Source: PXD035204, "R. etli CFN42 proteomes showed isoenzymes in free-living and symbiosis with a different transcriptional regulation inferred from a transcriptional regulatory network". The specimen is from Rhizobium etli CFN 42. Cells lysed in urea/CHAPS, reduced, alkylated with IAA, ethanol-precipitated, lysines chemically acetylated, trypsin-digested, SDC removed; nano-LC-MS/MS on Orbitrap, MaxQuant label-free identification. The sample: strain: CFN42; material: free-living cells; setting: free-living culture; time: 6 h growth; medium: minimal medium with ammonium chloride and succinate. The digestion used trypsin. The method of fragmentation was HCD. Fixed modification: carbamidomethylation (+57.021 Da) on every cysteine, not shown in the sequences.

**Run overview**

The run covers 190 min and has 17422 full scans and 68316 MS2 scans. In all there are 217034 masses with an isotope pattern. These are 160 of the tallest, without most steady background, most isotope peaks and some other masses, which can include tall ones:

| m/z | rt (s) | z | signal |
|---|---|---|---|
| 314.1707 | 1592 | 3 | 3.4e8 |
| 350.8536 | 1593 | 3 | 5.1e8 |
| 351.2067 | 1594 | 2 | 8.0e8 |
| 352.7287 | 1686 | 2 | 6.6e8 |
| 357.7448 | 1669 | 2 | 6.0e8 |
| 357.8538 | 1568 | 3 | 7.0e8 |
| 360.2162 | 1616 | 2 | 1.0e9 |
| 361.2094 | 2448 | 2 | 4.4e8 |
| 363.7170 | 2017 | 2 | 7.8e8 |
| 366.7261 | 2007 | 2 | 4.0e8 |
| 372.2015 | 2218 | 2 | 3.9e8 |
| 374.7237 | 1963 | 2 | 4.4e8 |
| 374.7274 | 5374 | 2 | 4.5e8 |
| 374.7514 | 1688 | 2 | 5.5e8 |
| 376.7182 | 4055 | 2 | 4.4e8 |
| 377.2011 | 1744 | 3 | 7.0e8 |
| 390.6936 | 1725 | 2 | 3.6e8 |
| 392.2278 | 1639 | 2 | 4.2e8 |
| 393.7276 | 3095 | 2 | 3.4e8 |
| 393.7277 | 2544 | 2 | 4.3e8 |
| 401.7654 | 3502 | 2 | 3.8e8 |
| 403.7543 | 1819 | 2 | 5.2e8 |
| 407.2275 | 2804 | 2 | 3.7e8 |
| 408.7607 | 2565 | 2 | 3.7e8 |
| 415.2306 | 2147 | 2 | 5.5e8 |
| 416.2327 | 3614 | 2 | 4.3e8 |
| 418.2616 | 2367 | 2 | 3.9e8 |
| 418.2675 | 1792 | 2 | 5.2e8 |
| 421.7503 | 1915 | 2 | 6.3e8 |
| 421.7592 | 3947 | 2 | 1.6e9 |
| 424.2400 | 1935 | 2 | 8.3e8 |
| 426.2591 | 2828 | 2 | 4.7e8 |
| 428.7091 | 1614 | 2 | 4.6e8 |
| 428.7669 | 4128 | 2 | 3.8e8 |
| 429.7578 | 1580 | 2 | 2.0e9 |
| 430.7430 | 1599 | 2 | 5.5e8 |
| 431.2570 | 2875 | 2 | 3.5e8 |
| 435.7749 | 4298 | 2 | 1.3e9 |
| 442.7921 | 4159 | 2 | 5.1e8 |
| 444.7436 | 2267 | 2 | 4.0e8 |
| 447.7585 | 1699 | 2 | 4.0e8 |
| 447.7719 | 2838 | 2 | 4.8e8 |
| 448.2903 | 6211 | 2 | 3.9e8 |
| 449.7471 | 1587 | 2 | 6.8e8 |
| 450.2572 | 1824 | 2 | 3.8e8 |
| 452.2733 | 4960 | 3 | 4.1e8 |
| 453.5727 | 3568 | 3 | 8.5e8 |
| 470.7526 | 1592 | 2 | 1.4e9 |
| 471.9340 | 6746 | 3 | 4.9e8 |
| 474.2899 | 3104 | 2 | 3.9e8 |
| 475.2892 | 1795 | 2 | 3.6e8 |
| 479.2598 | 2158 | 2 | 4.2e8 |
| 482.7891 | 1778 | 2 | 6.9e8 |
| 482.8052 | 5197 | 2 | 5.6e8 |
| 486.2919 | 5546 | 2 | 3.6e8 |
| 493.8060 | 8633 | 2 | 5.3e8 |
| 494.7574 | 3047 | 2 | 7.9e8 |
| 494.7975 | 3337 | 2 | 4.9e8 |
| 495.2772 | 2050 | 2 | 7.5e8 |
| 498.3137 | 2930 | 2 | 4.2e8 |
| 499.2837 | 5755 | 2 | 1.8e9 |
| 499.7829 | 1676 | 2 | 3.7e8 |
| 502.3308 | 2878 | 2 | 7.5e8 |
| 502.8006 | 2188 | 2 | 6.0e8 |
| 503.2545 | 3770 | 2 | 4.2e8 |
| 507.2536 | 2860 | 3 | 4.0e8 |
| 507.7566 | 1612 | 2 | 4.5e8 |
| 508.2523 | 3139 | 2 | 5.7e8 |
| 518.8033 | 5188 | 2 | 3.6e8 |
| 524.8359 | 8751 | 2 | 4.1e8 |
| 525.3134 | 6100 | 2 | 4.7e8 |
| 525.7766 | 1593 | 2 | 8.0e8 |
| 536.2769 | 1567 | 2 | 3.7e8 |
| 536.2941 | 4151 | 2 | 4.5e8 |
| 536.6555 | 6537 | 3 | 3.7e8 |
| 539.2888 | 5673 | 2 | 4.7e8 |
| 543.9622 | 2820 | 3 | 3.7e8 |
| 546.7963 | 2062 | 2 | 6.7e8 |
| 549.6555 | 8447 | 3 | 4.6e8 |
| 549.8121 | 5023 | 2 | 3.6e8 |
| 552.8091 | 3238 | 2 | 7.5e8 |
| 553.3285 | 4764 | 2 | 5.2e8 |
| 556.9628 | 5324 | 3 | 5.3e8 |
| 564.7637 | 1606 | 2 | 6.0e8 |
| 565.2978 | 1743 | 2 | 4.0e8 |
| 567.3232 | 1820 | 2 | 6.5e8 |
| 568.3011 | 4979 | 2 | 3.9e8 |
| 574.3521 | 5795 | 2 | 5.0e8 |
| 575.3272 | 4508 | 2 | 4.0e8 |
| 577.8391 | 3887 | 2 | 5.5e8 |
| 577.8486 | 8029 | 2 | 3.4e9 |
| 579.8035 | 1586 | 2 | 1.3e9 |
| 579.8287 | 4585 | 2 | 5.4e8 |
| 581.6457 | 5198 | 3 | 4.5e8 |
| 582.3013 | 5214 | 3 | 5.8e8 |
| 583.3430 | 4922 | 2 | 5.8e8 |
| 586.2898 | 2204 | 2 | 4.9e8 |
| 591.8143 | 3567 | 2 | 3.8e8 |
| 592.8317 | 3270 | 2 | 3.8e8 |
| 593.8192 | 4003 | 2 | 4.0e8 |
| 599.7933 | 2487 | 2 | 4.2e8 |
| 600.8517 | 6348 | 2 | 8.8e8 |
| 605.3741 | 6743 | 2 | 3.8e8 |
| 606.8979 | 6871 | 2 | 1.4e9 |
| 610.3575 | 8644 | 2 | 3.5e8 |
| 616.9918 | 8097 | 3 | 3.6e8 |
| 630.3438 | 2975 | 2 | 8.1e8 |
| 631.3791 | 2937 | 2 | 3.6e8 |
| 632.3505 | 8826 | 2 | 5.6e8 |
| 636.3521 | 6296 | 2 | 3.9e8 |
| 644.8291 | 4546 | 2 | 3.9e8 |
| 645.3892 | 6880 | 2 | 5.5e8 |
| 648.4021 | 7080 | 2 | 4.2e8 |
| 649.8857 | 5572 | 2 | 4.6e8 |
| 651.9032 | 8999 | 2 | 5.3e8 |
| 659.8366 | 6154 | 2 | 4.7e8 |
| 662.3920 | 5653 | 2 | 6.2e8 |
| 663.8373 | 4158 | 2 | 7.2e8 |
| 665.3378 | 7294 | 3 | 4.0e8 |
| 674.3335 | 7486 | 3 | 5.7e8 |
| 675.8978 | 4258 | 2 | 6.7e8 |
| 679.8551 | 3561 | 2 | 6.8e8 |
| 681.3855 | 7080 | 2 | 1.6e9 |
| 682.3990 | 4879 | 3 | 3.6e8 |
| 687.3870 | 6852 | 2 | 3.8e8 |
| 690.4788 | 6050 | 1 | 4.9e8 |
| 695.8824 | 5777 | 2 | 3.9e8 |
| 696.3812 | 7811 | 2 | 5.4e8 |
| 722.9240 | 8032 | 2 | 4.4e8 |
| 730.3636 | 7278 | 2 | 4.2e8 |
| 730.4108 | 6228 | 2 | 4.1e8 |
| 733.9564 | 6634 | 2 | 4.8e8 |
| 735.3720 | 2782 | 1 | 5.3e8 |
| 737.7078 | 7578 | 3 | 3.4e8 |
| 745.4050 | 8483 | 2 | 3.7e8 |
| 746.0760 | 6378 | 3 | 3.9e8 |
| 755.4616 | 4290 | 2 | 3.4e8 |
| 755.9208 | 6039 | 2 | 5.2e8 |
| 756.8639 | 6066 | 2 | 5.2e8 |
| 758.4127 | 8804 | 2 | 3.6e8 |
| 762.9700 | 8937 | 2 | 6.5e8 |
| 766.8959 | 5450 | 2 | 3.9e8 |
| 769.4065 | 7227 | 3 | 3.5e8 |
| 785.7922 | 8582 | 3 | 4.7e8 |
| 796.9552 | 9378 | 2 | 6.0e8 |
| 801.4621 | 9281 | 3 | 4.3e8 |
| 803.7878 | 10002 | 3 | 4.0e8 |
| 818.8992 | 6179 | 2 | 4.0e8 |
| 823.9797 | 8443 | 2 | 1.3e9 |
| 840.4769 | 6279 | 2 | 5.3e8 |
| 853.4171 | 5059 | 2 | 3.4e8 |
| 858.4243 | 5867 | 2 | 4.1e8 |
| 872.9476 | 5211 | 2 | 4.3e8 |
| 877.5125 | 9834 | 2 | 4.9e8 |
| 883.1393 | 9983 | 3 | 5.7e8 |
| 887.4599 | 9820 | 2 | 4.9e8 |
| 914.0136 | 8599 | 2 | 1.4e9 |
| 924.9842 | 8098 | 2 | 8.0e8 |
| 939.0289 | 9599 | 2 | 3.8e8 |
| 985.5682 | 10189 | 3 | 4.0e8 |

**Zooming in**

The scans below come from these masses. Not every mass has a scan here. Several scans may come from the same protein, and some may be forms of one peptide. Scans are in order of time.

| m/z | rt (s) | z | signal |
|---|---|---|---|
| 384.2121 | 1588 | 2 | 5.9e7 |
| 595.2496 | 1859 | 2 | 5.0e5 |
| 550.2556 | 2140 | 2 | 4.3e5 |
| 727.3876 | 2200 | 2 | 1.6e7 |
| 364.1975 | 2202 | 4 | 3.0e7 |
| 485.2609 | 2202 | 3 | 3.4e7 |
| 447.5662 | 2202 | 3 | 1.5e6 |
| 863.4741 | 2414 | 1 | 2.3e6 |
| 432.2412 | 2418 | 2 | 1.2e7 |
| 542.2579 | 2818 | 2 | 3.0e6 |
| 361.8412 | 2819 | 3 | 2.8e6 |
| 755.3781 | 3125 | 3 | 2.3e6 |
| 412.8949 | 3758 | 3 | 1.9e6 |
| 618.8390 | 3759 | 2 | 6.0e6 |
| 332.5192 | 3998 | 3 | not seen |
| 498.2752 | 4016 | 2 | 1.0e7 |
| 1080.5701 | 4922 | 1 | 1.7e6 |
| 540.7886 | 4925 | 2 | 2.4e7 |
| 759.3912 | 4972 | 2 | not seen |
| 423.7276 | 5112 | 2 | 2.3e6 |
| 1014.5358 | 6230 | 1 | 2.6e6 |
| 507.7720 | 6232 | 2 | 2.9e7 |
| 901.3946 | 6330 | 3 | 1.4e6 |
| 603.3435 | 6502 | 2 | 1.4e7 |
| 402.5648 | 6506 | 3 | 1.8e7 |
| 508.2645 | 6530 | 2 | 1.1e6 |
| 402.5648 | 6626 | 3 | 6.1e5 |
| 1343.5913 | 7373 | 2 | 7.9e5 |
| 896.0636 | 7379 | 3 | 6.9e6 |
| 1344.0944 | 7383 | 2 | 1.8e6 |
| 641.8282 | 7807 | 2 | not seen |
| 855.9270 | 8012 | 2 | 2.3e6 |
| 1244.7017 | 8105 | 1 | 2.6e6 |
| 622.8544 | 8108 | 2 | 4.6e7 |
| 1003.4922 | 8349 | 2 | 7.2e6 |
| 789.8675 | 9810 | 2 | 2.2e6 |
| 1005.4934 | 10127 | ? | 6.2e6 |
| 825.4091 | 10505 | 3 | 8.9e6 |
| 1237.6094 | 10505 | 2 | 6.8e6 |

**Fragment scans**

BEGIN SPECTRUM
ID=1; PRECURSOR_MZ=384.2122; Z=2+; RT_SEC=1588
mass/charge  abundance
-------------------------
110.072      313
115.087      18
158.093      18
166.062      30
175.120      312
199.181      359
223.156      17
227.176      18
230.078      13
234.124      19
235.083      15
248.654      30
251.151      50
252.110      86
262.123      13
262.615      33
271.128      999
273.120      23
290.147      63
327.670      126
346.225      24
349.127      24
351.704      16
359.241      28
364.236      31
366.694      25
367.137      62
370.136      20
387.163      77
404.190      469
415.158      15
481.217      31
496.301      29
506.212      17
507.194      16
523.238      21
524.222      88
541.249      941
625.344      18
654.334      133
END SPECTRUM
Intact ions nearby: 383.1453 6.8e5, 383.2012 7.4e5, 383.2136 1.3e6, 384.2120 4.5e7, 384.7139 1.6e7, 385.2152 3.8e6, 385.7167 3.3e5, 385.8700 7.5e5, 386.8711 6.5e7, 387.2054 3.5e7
Call: AAEHALR
Est. probability: 55%
Other possibilities: AAEHAIR, probability 40%
The sequence fits with Ile and with Leu.
Annotation, taking the likeliest candidate: 110.07 is imm. H, 175.12 is y1, 248.65 is y4^2, 496.30 is y4, 359.24 is y3, 625.34 is y5, 115.09 is a2, 158.09 is y1-NH3

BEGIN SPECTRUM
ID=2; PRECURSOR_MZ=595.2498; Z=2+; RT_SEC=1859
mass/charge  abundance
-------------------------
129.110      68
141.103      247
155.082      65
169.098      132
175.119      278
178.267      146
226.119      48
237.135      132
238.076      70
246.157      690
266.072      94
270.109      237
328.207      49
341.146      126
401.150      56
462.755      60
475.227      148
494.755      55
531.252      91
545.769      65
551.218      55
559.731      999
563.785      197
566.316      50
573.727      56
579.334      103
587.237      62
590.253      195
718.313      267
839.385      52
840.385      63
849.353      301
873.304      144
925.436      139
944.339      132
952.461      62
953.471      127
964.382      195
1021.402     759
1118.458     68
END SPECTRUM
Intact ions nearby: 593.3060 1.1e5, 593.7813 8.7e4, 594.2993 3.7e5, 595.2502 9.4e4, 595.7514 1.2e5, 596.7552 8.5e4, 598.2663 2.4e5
Call: APGDMQDNDAR
Est. probability: 99%
Annotation: 559.73 is y10^2, 1021.40 is y9, 246.16 is y2, 849.35 is y7, 175.12 is y1, 718.31 is y6, 141.10 is a2, 270.11 is internal PGD, 590.25 is y5, 964.38 is y8, 475.23 is y4, 944.34 is b9, 169.10 is b2, 341.15 is b4, 1118.46 is y10, 155.08 is internal PG, 401.15 is internal PGDM, 551.22 is y10-NH3^2, 226.12 is b3

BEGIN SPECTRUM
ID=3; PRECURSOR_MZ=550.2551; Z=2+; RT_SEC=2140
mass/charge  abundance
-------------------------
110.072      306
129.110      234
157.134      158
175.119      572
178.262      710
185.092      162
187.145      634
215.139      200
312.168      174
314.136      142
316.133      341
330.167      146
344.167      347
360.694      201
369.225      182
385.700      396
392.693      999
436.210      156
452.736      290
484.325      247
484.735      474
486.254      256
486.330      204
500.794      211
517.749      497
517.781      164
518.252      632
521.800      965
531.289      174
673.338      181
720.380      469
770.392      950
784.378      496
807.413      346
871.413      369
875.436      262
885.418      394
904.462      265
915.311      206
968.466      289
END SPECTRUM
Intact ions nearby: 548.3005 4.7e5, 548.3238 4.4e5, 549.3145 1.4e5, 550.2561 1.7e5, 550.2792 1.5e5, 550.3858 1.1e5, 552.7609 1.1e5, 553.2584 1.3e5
Call: MPSPHEVM(+15.99)R
Est. probability: 99%
Annotation: 392.69 is y6^2, 175.12 is y1, 784.38 is y6, 484.74 is y8^2, 720.38 is y6-CH4SO, 871.41 is y7, 344.17 is y5^2, 807.41 is y7-CH4SO, 316.13 is b3, 110.07 is imm. H, 452.74 is y8-CH4SO^2, 968.47 is y8, 904.46 is y8-CH4SO, 360.69 is y6-CH4SO^2, 312.17 is y5-CH4SO^2, 436.21 is y7^2
Probable second peptide in the scan: TLDPAQNNAR [z=2] - 215.14 is b2, 330.17 is b3, 673.34 is y6, 770.39 is y7, 885.42 is y8

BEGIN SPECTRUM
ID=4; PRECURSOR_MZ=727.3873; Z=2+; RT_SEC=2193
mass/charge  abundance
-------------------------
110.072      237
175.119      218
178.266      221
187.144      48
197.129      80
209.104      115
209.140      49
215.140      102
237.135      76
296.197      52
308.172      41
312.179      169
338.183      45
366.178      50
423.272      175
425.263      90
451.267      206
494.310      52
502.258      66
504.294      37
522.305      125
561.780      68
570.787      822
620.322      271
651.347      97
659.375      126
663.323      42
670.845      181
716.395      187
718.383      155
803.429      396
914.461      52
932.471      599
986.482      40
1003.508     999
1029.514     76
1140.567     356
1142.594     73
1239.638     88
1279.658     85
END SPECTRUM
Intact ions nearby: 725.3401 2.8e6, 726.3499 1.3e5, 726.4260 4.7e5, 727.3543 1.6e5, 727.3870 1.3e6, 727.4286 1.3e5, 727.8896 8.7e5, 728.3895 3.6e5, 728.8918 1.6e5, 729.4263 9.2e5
Call: ITVHAESGPHLHR
Est. probability: 99%
Annotation: 1003.51 is y9, 570.79 is y10^2, 932.47 is y8, 803.43 is y7, 1140.57 is y10, 620.32 is y11^2, 110.07 is imm. H, 175.12 is y1, 451.27 is b4, 716.40 is y6, 670.85 is y12^2, 423.27 is a4, 312.18 is y2, 718.38 is prec-H2O^2, 659.38 is y5, 522.31 is b5, 209.10 is internal HA, 215.14 is b2, 651.35 is b6, 425.26 is y3, 1239.64 is y11, 1279.66 is b12, 197.13 is b2-H2O, 1029.51 is b10, 237.14 is internal VH, 1142.59 is b11, 561.78 is y10-H2O^2, 502.26 is y9^2, 914.46 is y8-H2O, 494.31 is a5, 296.20 is b3-H2O, 209.14 is internal VH-CO, 187.14 is a2, 338.18 is internal TVH, 308.17 is internal VHA, 986.48 is y9-NH3, 504.29 is b5-H2O

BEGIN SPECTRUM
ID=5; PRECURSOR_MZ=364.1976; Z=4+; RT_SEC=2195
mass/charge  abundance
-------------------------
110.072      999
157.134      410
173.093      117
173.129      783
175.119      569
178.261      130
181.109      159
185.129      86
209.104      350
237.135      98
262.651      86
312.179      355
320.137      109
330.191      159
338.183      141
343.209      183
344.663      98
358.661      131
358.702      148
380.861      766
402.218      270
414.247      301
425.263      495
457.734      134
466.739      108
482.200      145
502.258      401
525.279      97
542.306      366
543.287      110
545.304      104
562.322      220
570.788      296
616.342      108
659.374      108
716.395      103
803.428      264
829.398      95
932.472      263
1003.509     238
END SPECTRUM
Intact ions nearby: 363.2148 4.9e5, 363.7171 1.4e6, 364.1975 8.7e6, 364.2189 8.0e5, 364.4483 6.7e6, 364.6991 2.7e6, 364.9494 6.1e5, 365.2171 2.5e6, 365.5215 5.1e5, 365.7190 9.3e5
The same neutral mass as scan 4, in a different charge state and at about the same time. The peaks in common include scan 4's y3, y5, y6, y7, y8, y9, y9^2 and y10^2.
Call: ITVHAESGPHLHR
Est. probability: 99%
Annotation: 110.07 is imm. H, 380.86 is y10^3, 175.12 is y1, 425.26 is y3, 502.26 is y9^2, 312.18 is y2, 209.10 is internal HA, 570.79 is y10^2, 402.22 is y7^2, 803.43 is y7, 932.47 is y8, 1003.51 is y9, 562.32 is y4, 330.19 is y5^2, 181.11 is internal HA-CO, 358.70 is y6^2, 338.18 is internal TVH, 457.73 is y8-H2O^2, 466.74 is y8^2, 659.37 is y5, 716.40 is y6, 237.14 is internal VH

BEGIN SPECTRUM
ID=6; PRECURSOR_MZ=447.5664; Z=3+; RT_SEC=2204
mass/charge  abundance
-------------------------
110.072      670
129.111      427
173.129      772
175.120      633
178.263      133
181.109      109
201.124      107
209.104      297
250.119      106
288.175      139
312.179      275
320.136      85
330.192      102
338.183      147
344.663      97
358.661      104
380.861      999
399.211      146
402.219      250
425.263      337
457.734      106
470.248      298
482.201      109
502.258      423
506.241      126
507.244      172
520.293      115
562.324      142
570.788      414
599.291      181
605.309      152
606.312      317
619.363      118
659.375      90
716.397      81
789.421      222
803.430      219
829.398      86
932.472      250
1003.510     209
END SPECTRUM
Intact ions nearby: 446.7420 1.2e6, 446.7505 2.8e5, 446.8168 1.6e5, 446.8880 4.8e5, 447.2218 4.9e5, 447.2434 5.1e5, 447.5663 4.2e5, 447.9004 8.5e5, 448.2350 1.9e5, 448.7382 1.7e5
Against scan 4, the neutral mass is about 113.08 Da lighter. The two peak together, so the shorter may have broken off the longer in the ion source. Recurring here: that scan's y3, y5, y6, y7, y8, y9, y9^2 and y10^2. Shifted by that mass: that scan's b4 to 338.18 (b3 here).
Call: TVHAESGPHLHR
Est. probability: 99%
Annotation: 380.86 is y10^3, 173.13 is a2, 110.07 is imm. H, 175.12 is y1, 502.26 is y9^2, 570.79 is y10^2, 425.26 is y3, 209.10 is internal HA, 312.18 is y2, 402.22 is y7^2, 932.47 is y8, 803.43 is y7, 1003.51 is y9, 338.18 is b3, 562.32 is y4, 181.11 is internal HA-CO, 201.12 is b2, 457.73 is y8-H2O^2, 330.19 is y5^2, 659.38 is y5, 716.40 is y6

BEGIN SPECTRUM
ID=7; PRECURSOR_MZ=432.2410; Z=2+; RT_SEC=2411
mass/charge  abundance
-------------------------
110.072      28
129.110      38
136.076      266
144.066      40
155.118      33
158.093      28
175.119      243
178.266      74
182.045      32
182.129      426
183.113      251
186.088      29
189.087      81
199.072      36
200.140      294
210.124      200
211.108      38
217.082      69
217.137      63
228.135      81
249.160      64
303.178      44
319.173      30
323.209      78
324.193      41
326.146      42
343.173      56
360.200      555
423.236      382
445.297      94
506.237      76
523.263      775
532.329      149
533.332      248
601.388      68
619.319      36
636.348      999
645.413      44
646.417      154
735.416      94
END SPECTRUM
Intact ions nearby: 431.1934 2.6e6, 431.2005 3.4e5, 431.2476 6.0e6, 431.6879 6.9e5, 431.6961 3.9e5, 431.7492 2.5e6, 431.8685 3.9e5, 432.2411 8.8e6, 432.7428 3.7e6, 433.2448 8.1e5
Call: QVLYGQR
Est. probability: 99%
Annotation: 636.35 is y5, 523.26 is y4, 360.20 is y3, 423.24 is prec-H2O^2, 200.14 is a2, 136.08 is imm. Y, 175.12 is y1, 210.12 is b2-H2O, 735.42 is y6, 228.14 is b2, 323.21 is b3-H2O, 506.24 is y4-NH3, 343.17 is y3-NH3, 303.18 is y2, 324.19 is b3-NH3, 211.11 is b2-NH3, 619.32 is y5-NH3, 186.09 is internal GQ, 158.09 is y1-NH3

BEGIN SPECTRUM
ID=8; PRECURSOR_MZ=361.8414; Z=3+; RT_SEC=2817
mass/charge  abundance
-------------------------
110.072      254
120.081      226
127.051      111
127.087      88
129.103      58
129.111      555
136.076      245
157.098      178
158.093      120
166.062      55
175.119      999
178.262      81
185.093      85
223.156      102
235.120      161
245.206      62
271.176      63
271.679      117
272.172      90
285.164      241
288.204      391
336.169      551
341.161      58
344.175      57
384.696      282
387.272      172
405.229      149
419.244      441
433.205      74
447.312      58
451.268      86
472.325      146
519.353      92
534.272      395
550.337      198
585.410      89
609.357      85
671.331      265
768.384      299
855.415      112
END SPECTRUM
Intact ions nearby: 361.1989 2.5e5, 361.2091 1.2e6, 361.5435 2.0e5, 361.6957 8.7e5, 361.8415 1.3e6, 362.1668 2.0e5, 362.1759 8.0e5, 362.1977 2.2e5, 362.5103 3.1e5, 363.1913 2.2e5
Compared with scan 3, this peptide measures about 15.99 Da lighter. Recurring here: scan 3's y1. Moved by the same mass, divided by the ion's charge: scan 3's y5^2 to 336.17, y6 to 768.38, y6^2 to 384.70, y7 to 855.42.
Call: MPSPHEVMR
Est. probability: 99%
Annotation: 175.12 is y1, 336.17 is y5^2, 534.27 is y4, 768.38 is y6, 384.70 is y6^2, 671.33 is y5, 110.07 is imm. H, 157.10 is internal PS-CO, 235.12 is internal PH, 405.23 is y3, 158.09 is y1-NH3, 855.42 is y7, 185.09 is internal PS

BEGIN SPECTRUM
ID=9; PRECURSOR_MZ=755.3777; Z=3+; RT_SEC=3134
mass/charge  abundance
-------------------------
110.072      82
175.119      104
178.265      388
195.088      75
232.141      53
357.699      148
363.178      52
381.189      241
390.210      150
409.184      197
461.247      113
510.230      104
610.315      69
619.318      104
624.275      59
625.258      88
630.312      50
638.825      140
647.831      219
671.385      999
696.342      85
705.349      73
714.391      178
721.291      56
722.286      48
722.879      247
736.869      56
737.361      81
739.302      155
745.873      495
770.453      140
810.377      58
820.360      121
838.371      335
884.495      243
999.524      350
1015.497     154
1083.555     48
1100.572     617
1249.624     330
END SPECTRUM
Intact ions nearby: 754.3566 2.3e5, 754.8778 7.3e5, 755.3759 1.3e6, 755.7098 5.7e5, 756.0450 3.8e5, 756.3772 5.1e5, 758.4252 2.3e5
Call: not identified
Some peaks fit a peptide that may have been co-isolated: VDGHTDNVPLAGTGR [z=2] - 175.12 is y1, 232.14 is y2, 390.21 is y4, 409.18 is b4, 461.25 is y5, 510.23 is b5, 625.26 is b6, 671.39 is y7, 739.30 is b7, 770.45 is y8, 838.37 is b8, 884.50 is y9, 999.52 is y10, 1100.57 is y11

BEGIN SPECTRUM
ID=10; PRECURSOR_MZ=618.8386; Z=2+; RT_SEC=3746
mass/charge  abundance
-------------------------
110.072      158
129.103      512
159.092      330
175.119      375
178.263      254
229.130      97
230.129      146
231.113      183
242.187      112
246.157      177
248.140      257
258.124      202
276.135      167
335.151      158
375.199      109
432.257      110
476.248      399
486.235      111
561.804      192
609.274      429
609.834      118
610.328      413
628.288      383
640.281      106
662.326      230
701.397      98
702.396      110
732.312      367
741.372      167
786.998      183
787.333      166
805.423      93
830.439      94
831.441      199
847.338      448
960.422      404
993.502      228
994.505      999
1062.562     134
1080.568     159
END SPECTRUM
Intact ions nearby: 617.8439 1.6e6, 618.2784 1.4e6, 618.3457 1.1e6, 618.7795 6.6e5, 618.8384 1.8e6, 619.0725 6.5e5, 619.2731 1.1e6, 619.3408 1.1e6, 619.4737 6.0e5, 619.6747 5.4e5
Call: RFSIATESVAR
Est. probability: 90%
Annotation: 610.33 is prec-NH3^2, 175.12 is y1, 246.16 is y2, 1080.57 is y10, 1062.56 is b10, 609.83 is prec-H2O^2, 432.26 is y4, 229.13 is y2-NH3, 805.42 is b7

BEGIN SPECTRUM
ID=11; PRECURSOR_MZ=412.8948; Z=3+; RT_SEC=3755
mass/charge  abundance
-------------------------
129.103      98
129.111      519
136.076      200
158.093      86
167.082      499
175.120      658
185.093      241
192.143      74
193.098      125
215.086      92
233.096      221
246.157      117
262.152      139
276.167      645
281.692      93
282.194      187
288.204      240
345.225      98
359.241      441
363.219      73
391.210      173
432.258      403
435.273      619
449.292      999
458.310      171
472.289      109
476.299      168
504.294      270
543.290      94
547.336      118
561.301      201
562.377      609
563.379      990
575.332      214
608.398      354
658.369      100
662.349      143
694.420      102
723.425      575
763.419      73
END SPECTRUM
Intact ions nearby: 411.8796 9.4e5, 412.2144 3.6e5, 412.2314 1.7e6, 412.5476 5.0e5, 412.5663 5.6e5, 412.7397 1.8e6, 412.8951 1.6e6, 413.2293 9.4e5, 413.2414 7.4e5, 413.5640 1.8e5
The same neutral mass as scan 10, in a different charge state and at about the same time. Shared peaks include scan 10's y1, y2 and y4.
Call: RFSIATESVAR
Est. probability: 99%
Annotation: 175.12 is y1, 432.26 is y4, 504.29 is b4, 575.33 is b5, 561.30 is y5, 391.21 is b3, 476.30 is a4, 662.35 is y6, 547.34 is a5, 246.16 is y2, 658.37 is b6-H2O, 345.23 is y3, 543.29 is y5-H2O, 158.09 is y1-NH3, 363.22 is a3

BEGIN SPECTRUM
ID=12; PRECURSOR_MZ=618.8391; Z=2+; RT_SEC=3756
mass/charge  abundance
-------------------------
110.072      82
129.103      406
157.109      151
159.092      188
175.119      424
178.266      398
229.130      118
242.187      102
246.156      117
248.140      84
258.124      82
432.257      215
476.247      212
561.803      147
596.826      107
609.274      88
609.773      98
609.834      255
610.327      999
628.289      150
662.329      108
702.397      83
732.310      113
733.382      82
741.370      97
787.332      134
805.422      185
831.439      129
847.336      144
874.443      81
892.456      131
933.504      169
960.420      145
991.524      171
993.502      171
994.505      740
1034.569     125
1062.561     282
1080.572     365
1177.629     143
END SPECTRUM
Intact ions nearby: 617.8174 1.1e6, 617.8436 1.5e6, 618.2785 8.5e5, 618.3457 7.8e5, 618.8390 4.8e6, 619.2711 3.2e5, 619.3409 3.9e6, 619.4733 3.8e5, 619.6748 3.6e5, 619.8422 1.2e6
Same precursor as scan 10 and at about the same time. Recurring here: that scan's b7, b10, y1, y2, y4 and y10.
Call: RFSIATESVAR
Est. probability: 99%
Annotation: 610.33 is prec-NH3^2, 175.12 is y1, 1080.57 is y10, 1062.56 is b10, 609.83 is prec-H2O^2, 432.26 is y4, 805.42 is b7, 991.52 is b9, 933.50 is y9, 157.11 is y1-H2O, 892.46 is b8, 1034.57 is a10, 229.13 is y2-NH3, 246.16 is y2, 733.38 is y7, 874.44 is b8-H2O

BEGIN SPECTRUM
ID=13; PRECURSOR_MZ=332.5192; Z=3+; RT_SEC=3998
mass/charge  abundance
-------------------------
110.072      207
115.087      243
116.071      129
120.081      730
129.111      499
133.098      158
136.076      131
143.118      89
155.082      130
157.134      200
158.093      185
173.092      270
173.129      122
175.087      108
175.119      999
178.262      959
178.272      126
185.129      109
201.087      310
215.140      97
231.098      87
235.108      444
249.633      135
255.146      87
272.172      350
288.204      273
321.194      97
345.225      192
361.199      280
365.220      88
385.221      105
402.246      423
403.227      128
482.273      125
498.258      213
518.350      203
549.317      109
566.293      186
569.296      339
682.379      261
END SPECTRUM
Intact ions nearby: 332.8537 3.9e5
Call: IAELAHWR
Est. probability: 99%
Annotation: 175.12 is y1, 569.30 is y4, 361.20 is y2, 682.38 is y5, 498.26 is y3, 110.07 is imm. H, 157.13 is a2, 158.09 is y1-NH3, 249.63 is y3^2, 185.13 is b2

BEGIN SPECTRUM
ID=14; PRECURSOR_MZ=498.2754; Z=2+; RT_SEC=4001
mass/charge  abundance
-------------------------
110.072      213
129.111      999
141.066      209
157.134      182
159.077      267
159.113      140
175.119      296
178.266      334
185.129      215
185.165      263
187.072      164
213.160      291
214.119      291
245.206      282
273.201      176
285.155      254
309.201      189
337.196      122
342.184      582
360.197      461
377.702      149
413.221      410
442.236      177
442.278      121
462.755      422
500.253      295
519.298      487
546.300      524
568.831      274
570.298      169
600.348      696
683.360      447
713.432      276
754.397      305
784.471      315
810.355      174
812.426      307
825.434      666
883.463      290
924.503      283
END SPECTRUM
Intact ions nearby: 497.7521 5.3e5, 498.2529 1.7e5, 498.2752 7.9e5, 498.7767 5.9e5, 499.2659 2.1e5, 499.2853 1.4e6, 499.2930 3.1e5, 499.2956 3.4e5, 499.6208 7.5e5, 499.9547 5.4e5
Call: IAELAHWR
Est. probability: 90%
Annotation: 175.12 is y1, 285.16 is y4^2, 185.13 is b2, 110.07 is imm. H, 157.13 is a2

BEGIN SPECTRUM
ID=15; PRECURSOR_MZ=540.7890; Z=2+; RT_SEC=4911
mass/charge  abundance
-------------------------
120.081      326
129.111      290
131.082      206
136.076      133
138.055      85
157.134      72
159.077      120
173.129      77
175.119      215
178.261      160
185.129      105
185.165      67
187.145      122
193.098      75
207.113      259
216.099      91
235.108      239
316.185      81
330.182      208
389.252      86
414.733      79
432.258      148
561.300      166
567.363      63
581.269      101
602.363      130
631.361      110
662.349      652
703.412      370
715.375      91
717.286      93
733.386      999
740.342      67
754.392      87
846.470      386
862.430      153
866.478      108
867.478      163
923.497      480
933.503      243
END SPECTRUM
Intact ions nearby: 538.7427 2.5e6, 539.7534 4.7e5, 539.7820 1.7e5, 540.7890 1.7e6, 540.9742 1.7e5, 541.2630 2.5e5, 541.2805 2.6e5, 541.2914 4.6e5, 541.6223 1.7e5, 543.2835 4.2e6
Relative to scan 11, this peptide measures about 156.10 Da lighter. The peaks in common include scan 11's y1, y4, y5 and y6. Shifted by that mass: scan 11's b3 to 235.11 (b2 here).
Call: FSIATESVAR
Est. probability: 99%
Annotation: 733.39 is y7, 662.35 is y6, 846.47 is y8, 120.08 is imm. F, 207.11 is a2, 933.50 is y9, 235.11 is b2, 175.12 is y1, 330.18 is b3-H2O, 561.30 is y5, 432.26 is y4, 185.13 is internal IA, 715.38 is y7-H2O, 414.73 is y8-H2O^2, 157.13 is internal IA-CO

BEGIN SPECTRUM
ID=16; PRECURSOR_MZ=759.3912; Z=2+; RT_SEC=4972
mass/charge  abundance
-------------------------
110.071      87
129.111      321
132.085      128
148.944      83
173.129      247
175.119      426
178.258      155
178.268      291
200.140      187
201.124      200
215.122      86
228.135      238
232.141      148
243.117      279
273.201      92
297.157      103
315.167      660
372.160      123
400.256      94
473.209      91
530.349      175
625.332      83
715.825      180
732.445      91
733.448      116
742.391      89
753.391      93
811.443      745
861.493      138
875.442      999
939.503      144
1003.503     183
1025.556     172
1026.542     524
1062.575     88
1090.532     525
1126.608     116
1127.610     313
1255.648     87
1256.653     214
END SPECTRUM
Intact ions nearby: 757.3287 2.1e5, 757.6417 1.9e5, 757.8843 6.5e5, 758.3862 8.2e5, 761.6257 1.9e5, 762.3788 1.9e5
Call: SINLSQPAM(+15.99)SAAVGR
Est. probability: 99%
Annotation: 875.44 is y9, 811.44 is y9-CH4SO, 315.17 is b3, 1090.53 is y11, 1026.54 is y11-CH4SO, 175.12 is y1, 173.13 is a2, 228.14 is internal IN, 201.12 is b2, 200.14 is internal IN-CO, 1003.50 is y10, 232.14 is y2, 939.50 is y10-CH4SO, 297.16 is b3-H2O, 625.33 is b6-H2O

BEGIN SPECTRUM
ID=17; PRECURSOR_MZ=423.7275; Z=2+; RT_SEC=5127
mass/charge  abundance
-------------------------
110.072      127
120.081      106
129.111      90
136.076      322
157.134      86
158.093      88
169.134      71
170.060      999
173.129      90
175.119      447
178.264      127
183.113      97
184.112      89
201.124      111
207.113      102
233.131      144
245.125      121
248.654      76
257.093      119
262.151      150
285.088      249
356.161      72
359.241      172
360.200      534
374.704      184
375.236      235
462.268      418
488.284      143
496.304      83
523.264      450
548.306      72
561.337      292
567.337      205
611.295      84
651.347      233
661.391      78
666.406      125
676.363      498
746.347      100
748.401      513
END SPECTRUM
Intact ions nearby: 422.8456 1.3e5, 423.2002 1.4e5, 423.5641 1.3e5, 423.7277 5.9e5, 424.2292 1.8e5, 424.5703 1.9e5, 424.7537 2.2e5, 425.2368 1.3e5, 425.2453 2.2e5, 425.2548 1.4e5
Compared with scan 7, this peptide measures about 17.03 Da lighter. Recurring here: scan 7's y1, y3 and y4.
Call: (-17.03)-QVLYGQR
Est. probability: 60%
Annotation: 360.20 is y3, 523.26 is y4, 175.12 is y1, 136.08 is imm. Y, 183.11 is a2, 158.09 is y1-NH3

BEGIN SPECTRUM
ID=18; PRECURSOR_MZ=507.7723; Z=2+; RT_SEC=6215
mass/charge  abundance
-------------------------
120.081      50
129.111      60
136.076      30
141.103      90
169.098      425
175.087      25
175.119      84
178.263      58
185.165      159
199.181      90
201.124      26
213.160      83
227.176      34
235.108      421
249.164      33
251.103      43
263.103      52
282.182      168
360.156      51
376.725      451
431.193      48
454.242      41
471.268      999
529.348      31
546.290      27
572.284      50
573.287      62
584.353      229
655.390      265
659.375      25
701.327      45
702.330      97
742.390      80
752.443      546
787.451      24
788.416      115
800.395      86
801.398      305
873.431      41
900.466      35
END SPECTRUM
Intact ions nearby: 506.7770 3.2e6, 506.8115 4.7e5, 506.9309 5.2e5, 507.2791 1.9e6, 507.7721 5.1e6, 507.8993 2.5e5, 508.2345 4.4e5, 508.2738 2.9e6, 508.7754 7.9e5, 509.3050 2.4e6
Call: DFPAIPQAR
Est. probability: 99%
Annotation: 471.27 is y4, 752.44 is y7, 376.73 is y7^2, 169.10 is internal PA, 235.11 is a2, 655.39 is y6, 584.35 is y5, 282.18 is internal PAI, 141.10 is internal PA-CO, 175.12 is y1, 263.10 is b2, 360.16 is b3, 120.08 is imm. F, 431.19 is b4, 454.24 is y4-NH3

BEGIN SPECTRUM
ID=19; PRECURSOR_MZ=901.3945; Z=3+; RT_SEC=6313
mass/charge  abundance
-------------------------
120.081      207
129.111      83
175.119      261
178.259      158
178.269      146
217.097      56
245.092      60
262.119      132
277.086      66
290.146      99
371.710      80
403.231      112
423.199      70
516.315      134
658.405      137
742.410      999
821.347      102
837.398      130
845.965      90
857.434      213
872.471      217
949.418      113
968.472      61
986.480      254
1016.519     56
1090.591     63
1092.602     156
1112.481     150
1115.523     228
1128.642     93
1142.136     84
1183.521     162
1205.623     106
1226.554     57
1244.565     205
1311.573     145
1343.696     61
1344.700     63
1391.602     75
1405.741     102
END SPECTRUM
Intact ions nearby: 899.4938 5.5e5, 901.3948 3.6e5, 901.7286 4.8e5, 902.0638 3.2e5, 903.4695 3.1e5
Call: FNQSTAHYYAQM(+15.99)EEEDPELLDR
Est. probability: 99%
Annotation: 742.41 is y6, 175.12 is y1, 986.48 is y8, 1115.52 is y9, 857.43 is y7, 120.08 is imm. F, 1244.57 is y10, 1183.52 is b10, 1112.48 is b9, 1311.57 is b11, 516.32 is y4, 262.12 is b2, 949.42 is b8, 403.23 is y3, 290.15 is y2, 371.71 is y6^2, 1391.60 is y11, 277.09 is internal M(+15.99)E, 968.47 is y8-H2O, 245.09 is b2-NH3, 1226.55 is y10-H2O

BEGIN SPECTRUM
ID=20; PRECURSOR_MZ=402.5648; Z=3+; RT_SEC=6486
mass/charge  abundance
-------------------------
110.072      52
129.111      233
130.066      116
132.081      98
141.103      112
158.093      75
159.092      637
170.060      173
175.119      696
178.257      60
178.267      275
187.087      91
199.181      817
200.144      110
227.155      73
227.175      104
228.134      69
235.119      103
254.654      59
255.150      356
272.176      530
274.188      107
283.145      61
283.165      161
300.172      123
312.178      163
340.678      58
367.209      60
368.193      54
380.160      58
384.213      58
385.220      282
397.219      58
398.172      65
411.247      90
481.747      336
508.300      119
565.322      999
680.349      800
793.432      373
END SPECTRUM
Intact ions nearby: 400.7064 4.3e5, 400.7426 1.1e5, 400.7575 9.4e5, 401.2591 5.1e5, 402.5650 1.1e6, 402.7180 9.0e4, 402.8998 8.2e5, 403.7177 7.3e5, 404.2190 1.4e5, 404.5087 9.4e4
Call: LIWLDGPVHR
Est. probability: 99%
Annotation: 565.32 is y5, 199.18 is a2, 680.35 is y6, 175.12 is y1, 159.09 is imm. W, 272.18 is internal IW-CO, 793.43 is y7, 481.75 is y8-NH3^2, 312.18 is y2, 283.17 is y5^2, 300.17 is internal IW, 508.30 is y4, 227.18 is b2, 411.25 is y3, 158.09 is y1-NH3, 254.65 is y4^2, 397.22 is y7^2, 340.68 is y6^2, 110.07 is imm. H

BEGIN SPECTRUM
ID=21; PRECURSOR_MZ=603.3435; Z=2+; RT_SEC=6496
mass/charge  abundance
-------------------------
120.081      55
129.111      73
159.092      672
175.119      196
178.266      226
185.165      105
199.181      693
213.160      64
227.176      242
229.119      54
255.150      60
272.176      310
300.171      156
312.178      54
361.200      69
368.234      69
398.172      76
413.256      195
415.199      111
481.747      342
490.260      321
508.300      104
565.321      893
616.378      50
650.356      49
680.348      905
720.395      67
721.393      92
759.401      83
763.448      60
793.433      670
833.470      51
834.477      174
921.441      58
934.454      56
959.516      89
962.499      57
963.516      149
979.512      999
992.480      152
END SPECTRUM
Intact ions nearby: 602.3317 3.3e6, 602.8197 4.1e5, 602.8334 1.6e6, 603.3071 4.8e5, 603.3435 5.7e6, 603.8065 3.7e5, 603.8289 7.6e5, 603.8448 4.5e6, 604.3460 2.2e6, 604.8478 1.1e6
Same neutral mass as scan 20, in a different charge state and at about the same time. Shared peaks include that scan's b2, y1, y2, y4, y5, y6 and y7.
Call: LIWLDGPVHR
Est. probability: 99%
Annotation: 979.51 is y8, 680.35 is y6, 565.32 is y5, 199.18 is a2, 159.09 is imm. W, 793.43 is y7, 481.75 is y8-NH3^2, 490.26 is y8^2, 272.18 is internal IW-CO, 227.18 is b2, 175.12 is y1, 413.26 is b3, 300.17 is internal IW, 415.20 is internal WLD, 508.30 is y4, 229.12 is internal LD, 312.18 is y2

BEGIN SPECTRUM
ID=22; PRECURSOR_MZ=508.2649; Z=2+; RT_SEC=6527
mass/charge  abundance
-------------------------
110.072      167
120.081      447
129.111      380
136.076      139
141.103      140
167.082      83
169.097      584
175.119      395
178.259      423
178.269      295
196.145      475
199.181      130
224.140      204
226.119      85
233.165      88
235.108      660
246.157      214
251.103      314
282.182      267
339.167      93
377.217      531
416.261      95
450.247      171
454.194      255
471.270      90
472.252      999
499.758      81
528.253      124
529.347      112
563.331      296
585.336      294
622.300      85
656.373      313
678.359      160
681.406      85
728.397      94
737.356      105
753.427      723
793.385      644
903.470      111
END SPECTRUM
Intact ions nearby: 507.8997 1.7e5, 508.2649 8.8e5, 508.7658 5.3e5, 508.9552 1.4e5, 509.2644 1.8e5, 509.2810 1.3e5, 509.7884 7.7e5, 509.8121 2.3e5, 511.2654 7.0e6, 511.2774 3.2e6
Compared with scan 18, this peptide measures about 0.99 Da heavier. Shared peaks include scan 18's y1. Moved by the same mass, divided by the ion's charge: scan 18's y4 to 472.25, y5 to 585.34, y6 to 656.37, y7 to 753.43, y7^2 to 377.22.
Call: DFPAIPQ(+0.98)AR
Est. probability: 98%
Annotation: 472.25 is y4, 753.43 is y7, 235.11 is a2, 169.10 is internal PA, 377.22 is y7^2, 120.08 is imm. F, 175.12 is y1, 656.37 is y6, 585.34 is y5, 282.18 is internal PAI, 246.16 is y2, 141.10 is internal PA-CO

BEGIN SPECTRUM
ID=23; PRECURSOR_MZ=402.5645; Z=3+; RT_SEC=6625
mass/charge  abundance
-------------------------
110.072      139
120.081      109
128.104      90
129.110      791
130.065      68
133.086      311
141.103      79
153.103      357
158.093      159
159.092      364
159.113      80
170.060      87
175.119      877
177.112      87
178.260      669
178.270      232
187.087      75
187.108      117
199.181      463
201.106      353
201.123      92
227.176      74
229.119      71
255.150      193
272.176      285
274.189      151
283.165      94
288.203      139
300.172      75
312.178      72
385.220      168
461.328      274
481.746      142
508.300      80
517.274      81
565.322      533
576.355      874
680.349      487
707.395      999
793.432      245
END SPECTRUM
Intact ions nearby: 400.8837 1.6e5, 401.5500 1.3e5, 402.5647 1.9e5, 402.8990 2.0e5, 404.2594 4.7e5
The same neutral mass as scan 21, at another charge, but 2 min later. The peaks in common include that scan's b2, y1, y2, y4, y5, y6 and y7.
Call: LIWLDGPVHR
Est. probability: 99%
Annotation: 175.12 is y1, 565.32 is y5, 680.35 is y6, 199.18 is a2, 159.09 is imm. W, 793.43 is y7, 158.09 is y1-NH3, 481.75 is y8-NH3^2, 110.07 is imm. H, 283.17 is y5^2, 508.30 is y4, 227.18 is b2, 312.18 is y2

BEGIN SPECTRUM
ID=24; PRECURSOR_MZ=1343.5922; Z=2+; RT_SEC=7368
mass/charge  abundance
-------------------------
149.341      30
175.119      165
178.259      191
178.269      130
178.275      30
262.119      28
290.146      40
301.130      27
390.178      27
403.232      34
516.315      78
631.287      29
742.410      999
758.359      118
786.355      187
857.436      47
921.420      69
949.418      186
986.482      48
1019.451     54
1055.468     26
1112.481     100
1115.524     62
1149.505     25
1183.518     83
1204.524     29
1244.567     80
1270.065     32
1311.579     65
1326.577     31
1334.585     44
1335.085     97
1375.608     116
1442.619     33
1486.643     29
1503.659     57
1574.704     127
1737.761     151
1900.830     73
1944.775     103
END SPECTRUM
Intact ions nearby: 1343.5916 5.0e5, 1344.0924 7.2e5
Compared with scan 19, the neutral mass is about 15.99 Da lighter. Shared peaks include that scan's y2, y3, y4, y6, y7, y8, y9 and y10. Moved by the same mass: scan 19's y11 to 1375.61.
Call: FNQSTAHYYAQMEEEDPELLDR
Est. probability: 99%
Annotation: 742.41 is y6, 786.36 is b7, 949.42 is b8, 175.12 is y1, 1737.76 is y14, 1574.70 is y13, 758.36 is a7, 1375.61 is y11, 1944.78 is b16, 1112.48 is b9, 1335.09 is prec-NH3^2, 1183.52 is b10, 1244.57 is y10, 516.32 is y4, 1900.83 is y15, 921.42 is a8, 1311.58 is b11, 1115.52 is y9, 1503.66 is y12, 1019.45 is y16^2, 986.48 is y8, 857.44 is y7, 1334.59 is prec-H2O^2, 290.15 is y2, 403.23 is y3, 1442.62 is b12, 1270.07 is y21^2, 631.29 is b6-H2O, 1204.52 is y20-NH3^2, 1486.64 is y12-NH3, 262.12 is b2, 301.13 is internal HY, 390.18 is b3

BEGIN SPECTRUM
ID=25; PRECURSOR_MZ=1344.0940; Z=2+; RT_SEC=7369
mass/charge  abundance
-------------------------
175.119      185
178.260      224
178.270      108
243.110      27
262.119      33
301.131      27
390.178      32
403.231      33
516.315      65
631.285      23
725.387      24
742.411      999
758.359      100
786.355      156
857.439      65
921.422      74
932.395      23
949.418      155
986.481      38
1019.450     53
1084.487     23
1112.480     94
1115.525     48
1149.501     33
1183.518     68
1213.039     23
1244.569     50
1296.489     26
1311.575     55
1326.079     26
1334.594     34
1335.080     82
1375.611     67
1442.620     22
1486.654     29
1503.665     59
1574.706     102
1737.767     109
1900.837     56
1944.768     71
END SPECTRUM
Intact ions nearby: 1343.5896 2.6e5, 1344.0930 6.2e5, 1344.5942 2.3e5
Call: FNQSTAHYYAQMEEEDPELLDR selected as M+1
Est. probability: 99%
Annotation: 742.41 is y6, 175.12 is y1, 786.36 is b7, 949.42 is b8, 1737.77 is y14, 1574.71 is y13, 758.36 is a7, 1112.48 is b9, 1335.08 is prec-NH3^2, 921.42 is a8, 1944.77 is b16, 1183.52 is b10, 1375.61 is y11, 516.32 is y4, 857.44 is y7, 1503.67 is y12, 1900.84 is y15, 1311.58 is b11, 1019.45 is y16^2, 1244.57 is y10, 1115.53 is y9, 986.48 is y8, 1334.59 is prec-H2O^2, 262.12 is b2, 403.23 is y3, 390.18 is b3, 243.11 is internal NQ, 301.13 is internal HY, 725.39 is y6-NH3, 1084.49 is a9, 631.29 is b6-H2O, 932.40 is b8-NH3, 1213.04 is y20^2, 1442.62 is b12

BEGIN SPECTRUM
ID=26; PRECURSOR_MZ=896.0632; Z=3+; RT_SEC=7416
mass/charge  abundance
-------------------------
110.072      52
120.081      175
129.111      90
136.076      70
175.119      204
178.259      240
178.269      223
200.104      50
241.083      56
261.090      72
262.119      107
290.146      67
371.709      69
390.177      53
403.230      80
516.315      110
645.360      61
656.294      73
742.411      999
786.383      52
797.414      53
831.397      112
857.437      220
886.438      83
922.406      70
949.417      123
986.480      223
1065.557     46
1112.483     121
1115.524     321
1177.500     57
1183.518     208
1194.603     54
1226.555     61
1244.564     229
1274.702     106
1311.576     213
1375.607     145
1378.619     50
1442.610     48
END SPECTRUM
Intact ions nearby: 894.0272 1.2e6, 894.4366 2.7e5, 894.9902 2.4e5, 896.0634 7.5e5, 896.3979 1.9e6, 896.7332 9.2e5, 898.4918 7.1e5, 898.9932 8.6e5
The same neutral mass as scan 24, at another charge. The peaks in common include that scan's y3, y4, y6, y7, y8, y9, y10 and y11.
Call: FNQSTAHYYAQMEEEDPELLDR
Est. probability: 99%
Annotation: 742.41 is y6, 1115.52 is y9, 1244.56 is y10, 986.48 is y8, 857.44 is y7, 1311.58 is b11, 1183.52 is b10, 175.12 is y1, 120.08 is imm. F, 1375.61 is y11, 949.42 is b8, 1112.48 is b9, 516.32 is y4, 262.12 is b2, 403.23 is y3, 656.29 is b11^2, 261.09 is internal ME, 136.08 is imm. Y, 371.71 is y6^2, 290.15 is y2, 645.36 is y5, 1226.56 is y10-H2O, 390.18 is b3, 110.07 is imm. H, 200.10 is internal AQ, 1442.61 is b12

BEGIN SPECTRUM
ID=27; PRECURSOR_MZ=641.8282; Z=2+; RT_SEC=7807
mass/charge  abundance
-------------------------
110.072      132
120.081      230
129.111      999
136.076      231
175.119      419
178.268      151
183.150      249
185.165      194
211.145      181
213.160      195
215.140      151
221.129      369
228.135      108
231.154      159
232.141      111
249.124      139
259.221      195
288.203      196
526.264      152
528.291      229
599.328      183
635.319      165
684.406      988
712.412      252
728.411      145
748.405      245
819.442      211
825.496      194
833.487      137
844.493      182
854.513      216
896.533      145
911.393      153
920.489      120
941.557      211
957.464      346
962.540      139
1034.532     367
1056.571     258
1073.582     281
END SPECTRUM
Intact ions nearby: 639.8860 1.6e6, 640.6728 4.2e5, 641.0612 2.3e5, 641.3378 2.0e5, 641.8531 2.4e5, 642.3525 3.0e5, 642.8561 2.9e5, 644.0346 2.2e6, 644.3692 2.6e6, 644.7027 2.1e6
Call: TFNTALSLMER
Est. probability: 99%
Annotation: 175.12 is y1, 221.13 is a2, 1034.53 is y9, 748.41 is y6, 120.08 is imm. F, 819.44 is y7, 635.32 is y5, 249.12 is b2, 920.49 is y8

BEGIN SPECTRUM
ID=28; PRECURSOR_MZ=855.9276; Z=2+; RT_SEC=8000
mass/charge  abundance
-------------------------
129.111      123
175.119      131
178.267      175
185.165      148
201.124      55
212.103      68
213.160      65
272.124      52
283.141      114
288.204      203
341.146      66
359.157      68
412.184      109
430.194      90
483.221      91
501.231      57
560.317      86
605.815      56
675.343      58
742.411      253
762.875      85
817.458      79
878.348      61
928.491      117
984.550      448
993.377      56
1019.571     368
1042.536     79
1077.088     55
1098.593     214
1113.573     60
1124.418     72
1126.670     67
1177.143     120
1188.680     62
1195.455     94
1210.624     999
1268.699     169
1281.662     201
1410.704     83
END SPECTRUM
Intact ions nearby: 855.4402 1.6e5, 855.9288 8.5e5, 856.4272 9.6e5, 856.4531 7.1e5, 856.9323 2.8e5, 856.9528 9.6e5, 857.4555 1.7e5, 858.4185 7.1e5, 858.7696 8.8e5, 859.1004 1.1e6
Call: AASAEAPANWPLEDIR
Est. probability: 99%
Annotation: 1210.62 is y10, 742.41 is y6, 288.20 is y2, 1281.66 is y11, 175.12 is y1, 928.49 is y7, 283.14 is b4-H2O, 412.18 is b5-H2O, 483.22 is b6-H2O, 430.19 is b5, 1410.70 is y12, 1042.54 is y8, 359.16 is internal ASAE, 212.10 is b3-H2O, 1113.57 is y9, 501.23 is b6, 605.82 is y10^2, 272.12 is internal AEA

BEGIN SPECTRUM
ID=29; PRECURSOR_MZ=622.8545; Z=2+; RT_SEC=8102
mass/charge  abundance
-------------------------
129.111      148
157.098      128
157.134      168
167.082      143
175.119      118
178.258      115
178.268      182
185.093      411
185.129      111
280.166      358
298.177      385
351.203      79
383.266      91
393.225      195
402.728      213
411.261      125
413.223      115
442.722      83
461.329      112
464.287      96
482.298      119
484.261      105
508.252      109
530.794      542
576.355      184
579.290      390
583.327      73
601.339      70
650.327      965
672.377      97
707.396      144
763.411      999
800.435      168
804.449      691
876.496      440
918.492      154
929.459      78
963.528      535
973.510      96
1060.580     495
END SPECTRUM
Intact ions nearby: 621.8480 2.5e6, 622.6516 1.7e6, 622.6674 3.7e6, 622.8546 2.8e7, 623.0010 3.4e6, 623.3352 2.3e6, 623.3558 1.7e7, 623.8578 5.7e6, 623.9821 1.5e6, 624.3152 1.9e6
Call: IAPSILAADFAR
Est. probability: 99%
Annotation: 763.41 is y7, 650.33 is y6, 530.79 is y10^2, 963.53 is y9, 1060.58 is y10, 876.50 is y8, 185.09 is internal PS, 579.29 is y5, 298.18 is internal PSI, 280.17 is internal PSI-H2O, 393.23 is y3, 157.13 is a2, 167.08 is internal PS-H2O, 157.10 is internal PS-CO, 411.26 is internal PSIL, 482.30 is b5, 175.12 is y1, 185.13 is b2, 508.25 is y4, 464.29 is b5-H2O, 351.20 is b4-H2O

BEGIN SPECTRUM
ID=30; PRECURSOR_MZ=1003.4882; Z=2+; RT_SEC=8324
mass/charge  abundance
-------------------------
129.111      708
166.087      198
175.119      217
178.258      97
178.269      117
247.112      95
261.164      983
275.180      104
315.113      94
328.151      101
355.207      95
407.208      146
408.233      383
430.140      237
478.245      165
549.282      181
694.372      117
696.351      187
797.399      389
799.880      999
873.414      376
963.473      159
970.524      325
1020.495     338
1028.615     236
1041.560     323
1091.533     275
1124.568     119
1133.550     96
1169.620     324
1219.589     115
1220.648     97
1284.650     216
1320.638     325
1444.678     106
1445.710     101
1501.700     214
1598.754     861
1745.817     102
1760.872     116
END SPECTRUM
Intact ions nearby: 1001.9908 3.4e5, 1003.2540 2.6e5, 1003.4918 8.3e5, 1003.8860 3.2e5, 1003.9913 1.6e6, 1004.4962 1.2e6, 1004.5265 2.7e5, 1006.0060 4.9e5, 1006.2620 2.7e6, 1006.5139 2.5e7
Call: none found

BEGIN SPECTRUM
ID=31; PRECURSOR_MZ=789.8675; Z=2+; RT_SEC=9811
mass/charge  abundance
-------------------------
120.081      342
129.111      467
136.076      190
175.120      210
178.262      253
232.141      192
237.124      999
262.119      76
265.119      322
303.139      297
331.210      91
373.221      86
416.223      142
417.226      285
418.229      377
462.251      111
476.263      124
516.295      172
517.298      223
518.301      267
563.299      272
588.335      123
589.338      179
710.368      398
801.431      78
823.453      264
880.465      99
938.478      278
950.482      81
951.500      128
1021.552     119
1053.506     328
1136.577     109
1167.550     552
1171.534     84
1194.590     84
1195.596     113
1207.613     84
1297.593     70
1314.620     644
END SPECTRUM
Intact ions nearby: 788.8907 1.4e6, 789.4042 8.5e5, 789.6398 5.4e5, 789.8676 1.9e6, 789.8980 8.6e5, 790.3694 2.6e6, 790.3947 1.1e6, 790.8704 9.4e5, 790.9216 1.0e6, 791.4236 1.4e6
Call: TYFNDDLFTMVGR
Est. probability: 99%
Annotation: 237.12 is a2, 1314.62 is y11, 1167.55 is y10, 710.37 is y6, 120.08 is imm. F, 1053.51 is y9, 265.12 is b2, 938.48 is y8, 563.30 is y5, 823.45 is y7, 175.12 is y1, 232.14 is y2, 136.08 is imm. Y, 462.25 is y4, 331.21 is y3, 262.12 is internal FN, 1297.59 is y11-NH3

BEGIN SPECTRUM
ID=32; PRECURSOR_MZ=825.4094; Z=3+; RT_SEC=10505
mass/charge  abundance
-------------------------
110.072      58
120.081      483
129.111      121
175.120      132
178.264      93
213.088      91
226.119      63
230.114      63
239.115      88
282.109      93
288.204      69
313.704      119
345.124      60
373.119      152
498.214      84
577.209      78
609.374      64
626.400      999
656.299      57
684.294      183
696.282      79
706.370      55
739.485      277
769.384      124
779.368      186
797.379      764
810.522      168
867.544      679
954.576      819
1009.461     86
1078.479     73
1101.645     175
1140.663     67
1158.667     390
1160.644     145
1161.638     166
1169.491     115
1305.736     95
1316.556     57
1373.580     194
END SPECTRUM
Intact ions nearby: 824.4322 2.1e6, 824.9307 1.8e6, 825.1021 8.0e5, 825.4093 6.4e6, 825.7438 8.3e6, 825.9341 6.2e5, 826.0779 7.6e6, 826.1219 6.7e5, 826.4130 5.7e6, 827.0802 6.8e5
Call: HTVCWLPDCFGFSGALPQILR
Est. probability: 99%
Annotation: 626.40 is y5, 954.58 is y9, 797.38 is b6, 867.54 is y8, 120.08 is imm. F, 1158.67 is y11, 739.49 is y6, 1373.58 is b11, 779.37 is b6-H2O, 684.29 is b5, 1101.65 is y10, 810.52 is y7, 373.12 is internal PDC, 175.12 is y1, 769.38 is a6, 313.70 is y5^2, 1169.49 is b9, 1305.74 is y12, 213.09 is internal PD, 239.12 is b2, 1009.46 is b8, 498.21 is b4, 577.21 is internal PDCFG, 288.20 is y2, 1140.66 is y11-H2O, 609.37 is y5-NH3, 226.12 is internal PQ, 110.07 is imm. H, 1316.56 is b10, 656.30 is a5

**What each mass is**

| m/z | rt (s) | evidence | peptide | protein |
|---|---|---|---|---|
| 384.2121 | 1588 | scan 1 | AAEHALR (I or L uncertain) | a variant or close relative of Alpha-mannosidase protein (Q2JYF9) |
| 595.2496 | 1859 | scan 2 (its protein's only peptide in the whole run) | APGDMQDNDAR | Chitooligosaccharide deacetylase (Q2K5C4) (rests on one peptide) |
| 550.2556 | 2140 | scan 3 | MPSPHEVM(+15.99)R | Nod transcriptional regulator protein, LysR family (Q8KLF8) |
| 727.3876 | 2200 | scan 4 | ITVHAESGPHLHR | rpe |
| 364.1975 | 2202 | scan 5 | ITVHAESGPHLHR | rpe |
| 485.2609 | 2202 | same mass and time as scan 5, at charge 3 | ITVHAESGPHLHR | rpe |
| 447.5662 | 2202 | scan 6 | TVHAESGPHLHR | rpe |
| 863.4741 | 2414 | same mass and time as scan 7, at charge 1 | QVLYGQR | Alpha-mannosidase protein (Q2JYF9) |
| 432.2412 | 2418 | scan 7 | QVLYGQR | Alpha-mannosidase protein (Q2JYF9) |
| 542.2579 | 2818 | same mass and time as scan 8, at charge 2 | MPSPHEVMR | Nod transcriptional regulator protein, LysR family (Q8KLF8) |
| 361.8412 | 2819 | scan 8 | MPSPHEVMR | Nod transcriptional regulator protein, LysR family (Q8KLF8) |
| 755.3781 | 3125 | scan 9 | not assigned | - |
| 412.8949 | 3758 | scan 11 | RFSIATESVAR | Alpha-mannosidase protein (Q2JYF9) |
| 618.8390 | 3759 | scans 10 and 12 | RFSIATESVAR | Alpha-mannosidase protein (Q2JYF9) |
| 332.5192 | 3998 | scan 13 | IAELAHWR | a variant or close relative of Alpha-mannosidase protein (Q2JYF9) |
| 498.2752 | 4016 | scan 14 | IAELAHWR | a variant or close relative of Alpha-mannosidase protein (Q2JYF9) |
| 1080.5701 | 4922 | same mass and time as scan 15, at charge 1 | FSIATESVAR | Alpha-mannosidase protein (Q2JYF9) |
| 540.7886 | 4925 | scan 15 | FSIATESVAR | Alpha-mannosidase protein (Q2JYF9) |
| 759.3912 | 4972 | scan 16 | SINLSQPAM(+15.99)SAAVGR | Nod transcriptional regulator protein, LysR family (Q8KLF8) |
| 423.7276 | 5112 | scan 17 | (-17.03)-QVLYGQR (uncertain) | Alpha-mannosidase protein (Q2JYF9), if the peptide is right |
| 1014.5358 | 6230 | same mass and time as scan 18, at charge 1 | DFPAIPQAR | Alpha-mannosidase protein (Q2JYF9) |
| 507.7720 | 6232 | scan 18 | DFPAIPQAR | Alpha-mannosidase protein (Q2JYF9) |
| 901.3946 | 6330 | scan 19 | FNQSTAHYYAQM(+15.99)EEEDPELLDR | Alpha-mannosidase protein (Q2JYF9) |
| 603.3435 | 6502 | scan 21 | LIWLDGPVHR | Alpha-mannosidase protein (Q2JYF9) |
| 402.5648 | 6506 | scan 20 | LIWLDGPVHR | Alpha-mannosidase protein (Q2JYF9) |
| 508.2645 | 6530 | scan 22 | DFPAIPQ(+0.98)AR | Alpha-mannosidase protein (Q2JYF9) |
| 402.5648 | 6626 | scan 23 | LIWLDGPVHR | Alpha-mannosidase protein (Q2JYF9) |
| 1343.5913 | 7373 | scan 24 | FNQSTAHYYAQMEEEDPELLDR | Alpha-mannosidase protein (Q2JYF9) |
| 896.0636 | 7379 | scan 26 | FNQSTAHYYAQMEEEDPELLDR | Alpha-mannosidase protein (Q2JYF9) |
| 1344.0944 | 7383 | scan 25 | FNQSTAHYYAQMEEEDPELLDR selected as M+1 | Alpha-mannosidase protein (Q2JYF9) |
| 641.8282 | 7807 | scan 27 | TFNTALSLMER | Alpha-mannosidase protein (Q2JYF9) |
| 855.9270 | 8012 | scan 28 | AASAEAPANWPLEDIR | Alpha-mannosidase protein (Q2JYF9) |
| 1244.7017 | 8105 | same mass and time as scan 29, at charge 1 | IAPSILAADFAR | rpe |
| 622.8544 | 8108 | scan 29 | IAPSILAADFAR | rpe |
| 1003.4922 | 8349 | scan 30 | not assigned | - |
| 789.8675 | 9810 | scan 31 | TYFNDDLFTMVGR | Nod transcriptional regulator protein, LysR family (Q8KLF8) |
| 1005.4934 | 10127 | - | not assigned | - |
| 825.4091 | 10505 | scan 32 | HTVCWLPDCFGFSGALPQILR | Alpha-mannosidase protein (Q2JYF9) |
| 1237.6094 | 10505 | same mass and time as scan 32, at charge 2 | HTVCWLPDCFGFSGALPQILR | Alpha-mannosidase protein (Q2JYF9) |

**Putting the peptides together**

- Scans 1, 7, 10, 11, 12, 13, 14, 15, 18, 19, 20, 21, 22, 23, 24, 25, 26, 27, 28 and 32: 11 peptides of Alpha-mannosidase protein (RHE_PF00487, Q2JYF9) or of its close relatives. Scan 17 may belong here too.
- Scans 3, 8, 16 and 31: 3 peptides of Nod transcriptional regulator protein, LysR family (RHE_PD00275, Q8KLF8). These scans cover residues 33-47, 50-62 and 303-311 of its 316 residues.
- Scans 4, 5, 6 and 29: 3 peptides of Ribulose-phosphate 3-epimerase (rpe, Q2K7Y6). These scans cover residues 7-18 and 89-101 of its 225 residues.